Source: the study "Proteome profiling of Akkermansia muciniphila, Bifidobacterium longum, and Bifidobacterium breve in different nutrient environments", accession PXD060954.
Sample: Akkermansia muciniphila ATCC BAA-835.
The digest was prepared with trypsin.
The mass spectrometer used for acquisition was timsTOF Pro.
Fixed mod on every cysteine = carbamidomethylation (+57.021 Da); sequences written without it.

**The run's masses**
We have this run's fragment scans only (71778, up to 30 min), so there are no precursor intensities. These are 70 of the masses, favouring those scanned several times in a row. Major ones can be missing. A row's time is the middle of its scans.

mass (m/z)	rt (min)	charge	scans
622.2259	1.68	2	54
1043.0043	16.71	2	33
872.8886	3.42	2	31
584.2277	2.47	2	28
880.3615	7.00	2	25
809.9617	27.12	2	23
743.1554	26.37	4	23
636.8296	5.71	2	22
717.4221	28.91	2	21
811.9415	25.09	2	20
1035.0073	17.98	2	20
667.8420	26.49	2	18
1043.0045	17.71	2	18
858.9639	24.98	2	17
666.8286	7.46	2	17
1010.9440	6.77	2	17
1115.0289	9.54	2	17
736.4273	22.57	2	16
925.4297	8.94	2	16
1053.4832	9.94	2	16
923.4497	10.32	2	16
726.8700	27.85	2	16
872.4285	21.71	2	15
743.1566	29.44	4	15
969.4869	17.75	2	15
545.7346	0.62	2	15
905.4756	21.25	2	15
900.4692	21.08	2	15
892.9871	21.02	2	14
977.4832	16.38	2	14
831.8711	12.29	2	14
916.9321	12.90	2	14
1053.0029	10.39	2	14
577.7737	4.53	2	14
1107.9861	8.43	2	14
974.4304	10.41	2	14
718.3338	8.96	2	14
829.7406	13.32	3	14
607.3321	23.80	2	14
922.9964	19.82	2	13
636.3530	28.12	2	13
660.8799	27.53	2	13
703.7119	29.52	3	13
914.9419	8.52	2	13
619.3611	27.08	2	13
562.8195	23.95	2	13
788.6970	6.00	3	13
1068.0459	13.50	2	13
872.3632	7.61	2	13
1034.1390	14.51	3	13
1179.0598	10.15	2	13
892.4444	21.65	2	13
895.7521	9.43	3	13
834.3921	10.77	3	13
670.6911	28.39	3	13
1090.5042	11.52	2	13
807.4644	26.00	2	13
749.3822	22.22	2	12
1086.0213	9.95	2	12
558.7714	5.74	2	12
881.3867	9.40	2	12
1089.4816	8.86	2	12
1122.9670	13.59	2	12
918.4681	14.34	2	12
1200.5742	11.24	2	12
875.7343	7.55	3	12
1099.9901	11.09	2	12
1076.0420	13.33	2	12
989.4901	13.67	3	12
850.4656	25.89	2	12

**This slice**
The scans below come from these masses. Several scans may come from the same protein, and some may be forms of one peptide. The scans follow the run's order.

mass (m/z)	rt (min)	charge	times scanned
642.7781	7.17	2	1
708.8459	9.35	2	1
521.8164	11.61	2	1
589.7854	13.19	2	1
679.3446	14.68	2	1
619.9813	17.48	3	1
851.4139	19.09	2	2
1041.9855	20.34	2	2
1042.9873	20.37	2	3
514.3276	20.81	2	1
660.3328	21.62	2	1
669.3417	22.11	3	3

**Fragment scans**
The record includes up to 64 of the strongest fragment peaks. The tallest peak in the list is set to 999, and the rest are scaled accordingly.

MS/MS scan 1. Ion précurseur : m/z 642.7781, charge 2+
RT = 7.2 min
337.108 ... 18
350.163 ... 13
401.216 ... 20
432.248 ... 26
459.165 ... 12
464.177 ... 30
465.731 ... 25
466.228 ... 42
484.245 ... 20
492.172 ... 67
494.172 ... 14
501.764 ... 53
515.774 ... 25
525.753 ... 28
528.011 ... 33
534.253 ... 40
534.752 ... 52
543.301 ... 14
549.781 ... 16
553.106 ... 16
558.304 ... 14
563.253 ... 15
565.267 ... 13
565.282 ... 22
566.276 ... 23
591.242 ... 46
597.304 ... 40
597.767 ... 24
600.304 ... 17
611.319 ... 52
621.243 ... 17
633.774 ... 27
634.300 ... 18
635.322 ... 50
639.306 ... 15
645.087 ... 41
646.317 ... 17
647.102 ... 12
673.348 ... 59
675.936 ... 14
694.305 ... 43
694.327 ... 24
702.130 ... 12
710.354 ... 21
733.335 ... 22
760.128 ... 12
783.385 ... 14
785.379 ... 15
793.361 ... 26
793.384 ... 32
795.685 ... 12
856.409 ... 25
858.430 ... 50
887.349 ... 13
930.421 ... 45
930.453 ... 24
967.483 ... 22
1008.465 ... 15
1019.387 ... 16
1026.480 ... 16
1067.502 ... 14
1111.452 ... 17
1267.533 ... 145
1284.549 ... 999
Assignment: CGHHVEFNER, 0.90
Fragment assignments: 337.108 b3-18, 465.731 y7^2, 492.172 b4, 534.253 y8^2, 534.752 y8^2 isotope, 565.267 y4, 591.242 b5, 633.774 precursor-18^2, 694.305 y5, 793.384 y6, 930.453 y7, 1067.502 y8, 1284.549 precursor

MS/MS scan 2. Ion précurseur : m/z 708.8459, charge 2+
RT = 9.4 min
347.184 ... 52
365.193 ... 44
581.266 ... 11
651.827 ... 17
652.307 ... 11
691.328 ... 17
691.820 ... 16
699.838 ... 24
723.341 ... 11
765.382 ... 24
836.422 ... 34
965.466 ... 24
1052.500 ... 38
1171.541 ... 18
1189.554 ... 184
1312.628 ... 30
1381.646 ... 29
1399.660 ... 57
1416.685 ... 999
Assignment: NLHSEAAYEQVR, 0.99
Fragment assignments: 347.184 b3-18, 365.193 b3, 581.266 b5, 651.827 y11^2, 652.307 b6, 699.838 precursor-18^2, 723.341 b7, 765.382 y6, 836.422 y7, 965.466 y8, 1052.500 y9, 1171.541 y10-18, 1189.554 y10, 1416.685 precursor

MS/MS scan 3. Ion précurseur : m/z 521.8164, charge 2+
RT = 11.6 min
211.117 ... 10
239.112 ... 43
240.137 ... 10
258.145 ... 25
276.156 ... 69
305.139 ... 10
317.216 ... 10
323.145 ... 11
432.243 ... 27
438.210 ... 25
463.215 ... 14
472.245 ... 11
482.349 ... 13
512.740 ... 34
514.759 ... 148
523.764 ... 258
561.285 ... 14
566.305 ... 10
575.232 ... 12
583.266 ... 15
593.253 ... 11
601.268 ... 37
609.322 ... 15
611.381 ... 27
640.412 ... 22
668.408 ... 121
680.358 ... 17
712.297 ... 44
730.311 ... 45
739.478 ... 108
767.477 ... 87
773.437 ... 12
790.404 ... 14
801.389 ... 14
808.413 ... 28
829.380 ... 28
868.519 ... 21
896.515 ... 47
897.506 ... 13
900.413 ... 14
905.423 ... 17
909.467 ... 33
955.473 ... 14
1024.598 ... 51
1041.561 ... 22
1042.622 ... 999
Assignment: RIVIEGVEK, 0.99
Fragment assignments: 258.145 y2-18, 276.156 y2, 432.243 y4, 482.349 b4, 561.285 y5, 611.381 b5, 640.412 a6, 668.408 b6, 739.478 a7, 767.477 b7, 773.437 y7, 868.519 y8-18, 896.515 b8, 1042.622 precursor

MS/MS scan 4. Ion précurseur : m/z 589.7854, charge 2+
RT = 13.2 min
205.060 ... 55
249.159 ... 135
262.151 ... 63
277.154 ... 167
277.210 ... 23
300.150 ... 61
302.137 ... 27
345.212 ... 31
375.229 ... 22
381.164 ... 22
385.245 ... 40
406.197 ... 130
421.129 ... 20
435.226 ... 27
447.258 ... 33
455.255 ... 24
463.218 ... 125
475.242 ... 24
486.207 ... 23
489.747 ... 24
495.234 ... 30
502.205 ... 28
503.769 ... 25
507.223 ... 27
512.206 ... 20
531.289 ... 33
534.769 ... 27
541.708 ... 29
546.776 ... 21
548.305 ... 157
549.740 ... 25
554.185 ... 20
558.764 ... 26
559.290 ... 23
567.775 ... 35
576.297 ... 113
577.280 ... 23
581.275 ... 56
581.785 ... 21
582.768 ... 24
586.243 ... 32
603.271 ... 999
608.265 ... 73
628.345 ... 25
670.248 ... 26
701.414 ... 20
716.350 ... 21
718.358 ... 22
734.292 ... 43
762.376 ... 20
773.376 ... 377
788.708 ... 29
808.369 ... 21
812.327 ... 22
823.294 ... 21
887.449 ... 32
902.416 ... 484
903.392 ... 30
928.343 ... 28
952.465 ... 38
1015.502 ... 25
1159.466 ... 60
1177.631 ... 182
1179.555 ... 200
Assignment: YLEGIPEDSR, 0.99
Fragment assignments: 249.159 a2, 262.151 y2, 277.154 b2, 302.137 y5^2, 406.197 b3, 435.226 a4, 463.218 b4, 548.305 a5, 576.297 b5, 581.275 precursor-17^2, 586.243 y5-17, 603.271 y5, 716.350 y6, 773.376 y7, 902.416 y8, 1015.502 y9

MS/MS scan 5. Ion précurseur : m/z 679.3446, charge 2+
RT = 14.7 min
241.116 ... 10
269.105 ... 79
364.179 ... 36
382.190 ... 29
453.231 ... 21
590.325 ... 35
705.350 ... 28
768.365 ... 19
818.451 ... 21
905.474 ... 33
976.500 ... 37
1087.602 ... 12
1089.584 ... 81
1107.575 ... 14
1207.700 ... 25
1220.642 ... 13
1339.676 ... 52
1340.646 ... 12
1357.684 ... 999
Assignment: HMLASLDQSLSR, 0.99
Fragment assignments: 241.116 a2, 269.105 b2, 364.179 b3-18, 382.190 b3, 453.231 b4, 590.325 y5, 705.350 y6, 768.365 b7, 818.451 y7, 905.474 y8, 976.500 y9, 1089.584 y10, 1220.642 y11, 1357.684 precursor

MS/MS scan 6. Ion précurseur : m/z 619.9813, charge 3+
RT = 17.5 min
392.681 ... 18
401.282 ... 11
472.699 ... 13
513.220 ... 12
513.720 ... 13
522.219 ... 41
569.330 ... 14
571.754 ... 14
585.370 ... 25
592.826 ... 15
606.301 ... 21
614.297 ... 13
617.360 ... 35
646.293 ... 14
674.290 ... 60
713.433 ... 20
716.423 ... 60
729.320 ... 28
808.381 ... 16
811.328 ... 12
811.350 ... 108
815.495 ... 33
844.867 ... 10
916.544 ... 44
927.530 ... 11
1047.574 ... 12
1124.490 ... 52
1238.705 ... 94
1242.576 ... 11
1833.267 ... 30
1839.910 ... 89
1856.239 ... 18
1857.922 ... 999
Assignment: RVCEEHMTVVTDLLR, 0.99
Fragment assignments: 401.282 y3, 513.220 b8-18^2, 513.720 b8-17^2, 522.219 b8^2, 571.754 b9^2, 592.826 y10^2, 614.297 precursor-17^3, 617.360 y5, 646.293 a5, 674.290 b5, 716.423 y6, 729.320 b12^2, 811.350 b6, 815.495 y7, 916.544 y8, 1047.574 y9, 1124.490 b9-18, 1857.922 precursor

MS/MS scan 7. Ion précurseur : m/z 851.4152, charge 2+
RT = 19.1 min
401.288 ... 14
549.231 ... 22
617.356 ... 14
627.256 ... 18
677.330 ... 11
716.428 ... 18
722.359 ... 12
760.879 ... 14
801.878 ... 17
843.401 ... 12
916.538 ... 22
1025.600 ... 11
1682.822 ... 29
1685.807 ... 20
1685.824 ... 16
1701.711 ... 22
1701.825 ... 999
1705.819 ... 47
Relative to scan 6, this peptide measures about 156.11 Da lighter. The peaks in common include scan 6's y3, y5, y6 and y8.
Assignment: VCEEHMTVVTDLLR, 0.90
Fragment assignments: 401.288 y3, 617.356 y5, 716.428 y6, 801.878 y13^2, 916.538 y8, 1701.825 precursor

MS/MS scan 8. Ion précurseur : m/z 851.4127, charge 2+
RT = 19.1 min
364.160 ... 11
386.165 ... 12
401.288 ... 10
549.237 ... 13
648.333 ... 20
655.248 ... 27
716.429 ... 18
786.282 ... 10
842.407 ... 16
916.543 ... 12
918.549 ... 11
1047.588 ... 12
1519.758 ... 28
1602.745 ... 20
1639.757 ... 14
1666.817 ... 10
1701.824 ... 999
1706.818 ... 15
The same precursor as scan 7 and at about the same time. The peaks in common include that scan's y3, y6 and y8.
Assignment: VCEEHMTVVTDLLR, 0.90
Fragment assignments: 401.288 y3, 648.333 y11-18^2, 655.248 b5, 716.429 y6, 786.282 b6, 842.407 precursor-18^2, 916.543 y8, 1047.588 y9, 1602.745 y13, 1701.824 precursor

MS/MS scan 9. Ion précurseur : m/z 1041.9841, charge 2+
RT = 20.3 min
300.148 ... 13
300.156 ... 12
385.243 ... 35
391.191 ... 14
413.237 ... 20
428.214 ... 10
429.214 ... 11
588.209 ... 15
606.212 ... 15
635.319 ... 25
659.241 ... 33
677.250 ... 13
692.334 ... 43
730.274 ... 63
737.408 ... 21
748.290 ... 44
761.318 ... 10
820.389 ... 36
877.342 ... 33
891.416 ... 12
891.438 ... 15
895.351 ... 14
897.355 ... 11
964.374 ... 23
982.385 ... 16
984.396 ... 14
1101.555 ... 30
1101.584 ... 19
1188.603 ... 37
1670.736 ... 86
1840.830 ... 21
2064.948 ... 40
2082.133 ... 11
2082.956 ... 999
Assignment: ETGTGCAAFSPLAQGMLTDR, 0.99
Fragment assignments: 391.191 y3, 588.209 b6-18, 606.212 b6, 635.319 y5, 659.241 b7-18, 677.250 b7, 692.334 y6, 730.274 b8-18, 748.290 b8, 820.389 y7, 877.342 b9-18, 891.438 y8, 895.351 b9, 964.374 b10-18, 982.385 b10, 1101.584 y10, 1188.603 y11, 2082.956 precursor

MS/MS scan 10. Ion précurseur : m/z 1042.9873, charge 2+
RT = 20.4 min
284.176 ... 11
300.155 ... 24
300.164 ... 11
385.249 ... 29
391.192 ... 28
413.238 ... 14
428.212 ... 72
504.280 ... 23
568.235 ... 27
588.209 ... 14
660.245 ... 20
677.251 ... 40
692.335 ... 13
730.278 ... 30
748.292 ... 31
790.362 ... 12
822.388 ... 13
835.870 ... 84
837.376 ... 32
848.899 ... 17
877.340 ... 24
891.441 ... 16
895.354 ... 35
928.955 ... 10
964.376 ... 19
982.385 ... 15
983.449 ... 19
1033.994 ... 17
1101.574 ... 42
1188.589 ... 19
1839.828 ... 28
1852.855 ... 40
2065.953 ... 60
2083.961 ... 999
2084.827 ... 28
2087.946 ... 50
Assignment: ETGTGCAAFSPLAQGMLTDR selected as M+2, 0.90
Fragment assignments: 391.192 y3, 504.280 y4, 588.209 b6-18, 677.251 b7, 692.335 y6, 730.278 b8-18, 748.292 b8, 877.340 b9-18, 891.441 y8, 895.354 b9, 964.376 b10-18, 982.385 b10, 1101.574 y10, 1188.589 y11, 1852.855 y18

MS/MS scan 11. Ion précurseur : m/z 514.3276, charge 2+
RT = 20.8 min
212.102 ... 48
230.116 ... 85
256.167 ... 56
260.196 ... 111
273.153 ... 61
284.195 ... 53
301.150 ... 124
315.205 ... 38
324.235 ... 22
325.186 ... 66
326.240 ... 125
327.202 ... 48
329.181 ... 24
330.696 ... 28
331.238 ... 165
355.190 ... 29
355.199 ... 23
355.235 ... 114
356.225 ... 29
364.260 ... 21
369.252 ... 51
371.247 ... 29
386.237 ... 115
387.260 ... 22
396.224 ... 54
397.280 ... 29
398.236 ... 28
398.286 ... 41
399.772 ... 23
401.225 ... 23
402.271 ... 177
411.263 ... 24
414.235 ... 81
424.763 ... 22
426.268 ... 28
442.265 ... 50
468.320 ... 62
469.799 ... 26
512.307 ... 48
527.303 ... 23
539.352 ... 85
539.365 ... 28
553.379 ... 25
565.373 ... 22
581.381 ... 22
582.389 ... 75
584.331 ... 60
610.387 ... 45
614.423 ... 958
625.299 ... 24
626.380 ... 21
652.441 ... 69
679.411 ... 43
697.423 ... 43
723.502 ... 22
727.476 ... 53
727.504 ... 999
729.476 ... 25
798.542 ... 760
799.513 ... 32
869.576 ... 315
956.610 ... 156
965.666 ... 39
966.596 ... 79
Assignment: ASAALVLAALK, 0.99
Fragment assignments: 212.102 b3-18, 230.116 b3, 256.167 internal AAL, 260.196 y2, 273.153 a4, 284.195 internal ALV, 301.150 b4, 326.240 internal LVL, 331.238 y3, 355.235 internal AALV, 364.260 y7^2, 369.252 internal LAAL, 386.237 a5, 396.224 b5-18, 397.280 internal ALVL, 399.772 y8^2, 402.271 y4, 414.235 b5, 469.799 y10-18^2, 614.423 y6, 626.380 b7, 679.411 b8-18, 697.423 b8, 727.504 y7, 798.542 y8, 869.576 y9, 956.610 y10

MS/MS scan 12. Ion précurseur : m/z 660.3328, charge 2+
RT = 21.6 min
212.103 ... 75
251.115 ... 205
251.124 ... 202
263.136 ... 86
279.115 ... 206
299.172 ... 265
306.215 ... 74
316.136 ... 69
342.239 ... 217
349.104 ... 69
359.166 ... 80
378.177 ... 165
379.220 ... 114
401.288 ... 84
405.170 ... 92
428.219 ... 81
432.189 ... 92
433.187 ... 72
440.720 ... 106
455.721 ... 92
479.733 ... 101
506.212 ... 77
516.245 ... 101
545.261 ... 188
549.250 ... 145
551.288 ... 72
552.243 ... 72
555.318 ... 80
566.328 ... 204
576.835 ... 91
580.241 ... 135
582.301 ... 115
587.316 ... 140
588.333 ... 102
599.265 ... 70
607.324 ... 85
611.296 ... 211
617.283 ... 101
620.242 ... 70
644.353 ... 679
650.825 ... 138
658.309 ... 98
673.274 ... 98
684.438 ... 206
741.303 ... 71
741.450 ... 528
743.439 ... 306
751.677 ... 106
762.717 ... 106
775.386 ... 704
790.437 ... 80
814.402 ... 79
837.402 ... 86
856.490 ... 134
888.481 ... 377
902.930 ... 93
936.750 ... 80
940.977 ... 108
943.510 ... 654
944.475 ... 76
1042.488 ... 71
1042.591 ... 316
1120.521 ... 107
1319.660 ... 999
Assignment: ASICLMGPLMAR, 0.90
Fragment assignments: 432.189 b4, 516.245 y9-17^2, 644.353 y6, 658.309 b6-18, 775.386 y7, 888.481 y8, 1319.660 precursor

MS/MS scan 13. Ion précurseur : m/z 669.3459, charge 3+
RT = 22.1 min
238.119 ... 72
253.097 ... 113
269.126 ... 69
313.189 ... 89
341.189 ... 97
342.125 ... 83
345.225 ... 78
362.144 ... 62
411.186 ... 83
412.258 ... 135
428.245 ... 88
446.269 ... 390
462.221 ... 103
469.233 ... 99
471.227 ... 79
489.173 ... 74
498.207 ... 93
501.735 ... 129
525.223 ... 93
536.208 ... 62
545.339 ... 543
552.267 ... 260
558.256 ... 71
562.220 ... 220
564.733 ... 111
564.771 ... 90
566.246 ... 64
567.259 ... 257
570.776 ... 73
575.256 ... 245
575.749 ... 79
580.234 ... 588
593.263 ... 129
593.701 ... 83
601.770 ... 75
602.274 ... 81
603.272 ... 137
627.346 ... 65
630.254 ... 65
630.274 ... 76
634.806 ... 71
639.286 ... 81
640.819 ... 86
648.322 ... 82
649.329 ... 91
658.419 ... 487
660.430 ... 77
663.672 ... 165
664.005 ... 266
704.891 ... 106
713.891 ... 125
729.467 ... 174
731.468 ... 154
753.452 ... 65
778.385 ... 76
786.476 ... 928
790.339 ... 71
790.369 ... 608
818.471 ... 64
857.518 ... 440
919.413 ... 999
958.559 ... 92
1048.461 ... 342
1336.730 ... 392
Assignment: HDPETPLEETAGALVTAVR, 0.99
Fragment assignments: 253.097 b2, 345.225 y3, 446.269 y4, 545.339 y5, 562.220 b5-18, 566.246 b10-18^2, 575.256 b10^2, 580.234 b5, 601.770 b11-18^2, 602.274 b11-18^2 isotope, 630.274 b12-18^2, 639.286 b12^2, 658.419 y6, 663.672 precursor-17^3, 664.005 precursor-17^3 isotope, 704.891 y14-18^2, 713.891 y14^2, 729.467 y7, 786.476 y8, 790.369 b7, 857.518 y9, 919.413 b8, 958.559 y10, 1048.461 b9

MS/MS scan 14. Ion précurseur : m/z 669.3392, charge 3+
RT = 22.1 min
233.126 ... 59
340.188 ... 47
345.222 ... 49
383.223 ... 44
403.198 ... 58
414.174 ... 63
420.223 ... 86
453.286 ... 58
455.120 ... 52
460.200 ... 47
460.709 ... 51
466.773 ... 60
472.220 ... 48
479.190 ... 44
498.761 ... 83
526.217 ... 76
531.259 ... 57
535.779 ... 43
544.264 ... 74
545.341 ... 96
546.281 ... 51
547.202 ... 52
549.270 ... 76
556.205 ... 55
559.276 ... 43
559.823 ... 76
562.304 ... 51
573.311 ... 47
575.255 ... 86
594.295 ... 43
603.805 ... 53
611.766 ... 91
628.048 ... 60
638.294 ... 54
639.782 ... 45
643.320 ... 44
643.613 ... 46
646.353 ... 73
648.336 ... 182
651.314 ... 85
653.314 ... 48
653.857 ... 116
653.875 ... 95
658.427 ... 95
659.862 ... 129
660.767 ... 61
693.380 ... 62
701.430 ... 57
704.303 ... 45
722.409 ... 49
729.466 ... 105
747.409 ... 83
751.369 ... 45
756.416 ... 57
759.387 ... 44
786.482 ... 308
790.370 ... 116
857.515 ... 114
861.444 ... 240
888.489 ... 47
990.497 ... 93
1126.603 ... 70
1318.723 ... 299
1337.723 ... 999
The same precursor as scan 13 and at about the same time. Recurring here: scan 13's b7, b10^2, y3, y5, y6, y7, y8 and y9.
Assignment: HDPETPLEETAGALVTAVR, 0.90
Fragment assignments: 345.222 y3, 479.190 b4, 545.341 y5, 575.255 b10^2, 658.427 y6, 729.466 y7, 786.482 y8, 790.370 b7, 857.515 y9

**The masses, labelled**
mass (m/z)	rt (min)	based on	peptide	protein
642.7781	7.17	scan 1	CGHHVEFNER	murA
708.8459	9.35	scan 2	NLHSEAAYEQVR	murA
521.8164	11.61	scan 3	RIVIEGVEK	murA
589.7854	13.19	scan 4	YLEGIPEDSR	Aldo/keto reductase (B2ULG1)
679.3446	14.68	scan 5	HMLASLDQSLSR	Aldo/keto reductase (B2ULG1)
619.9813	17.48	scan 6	RVCEEHMTVVTDLLR	murA
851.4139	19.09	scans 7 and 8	VCEEHMTVVTDLLR	murA
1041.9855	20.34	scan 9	ETGTGCAAFSPLAQGMLTDR	Aldo/keto reductase (B2ULG1)
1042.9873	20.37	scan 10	ETGTGCAAFSPLAQGMLTDR selected as M+2	Aldo/keto reductase (B2ULG1)
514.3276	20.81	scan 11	ASAALVLAALK	murA
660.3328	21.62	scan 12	ASICLMGPLMAR	murA
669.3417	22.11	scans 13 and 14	HDPETPLEETAGALVTAVR	Aldo/keto reductase (B2ULG1)

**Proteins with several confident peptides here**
- Scans 1, 2, 3, 6, 7, 8, 11 and 12: 7 peptides of UDP-N-acetylglucosamine 1-carboxyvinyltransferase (murA, B2UNJ3). These scans cover residues 77-88, 92-103, 215-223, 256-270, 272-281 and 376-386 of its 425 residues.
- Scans 4, 5, 9, 10, 13 and 14: 4 peptides of Aldo/keto reductase (Amuc_1527, B2ULG1). These scans cover residues 115-126, 140-158 and 213-242 of its 329 residues.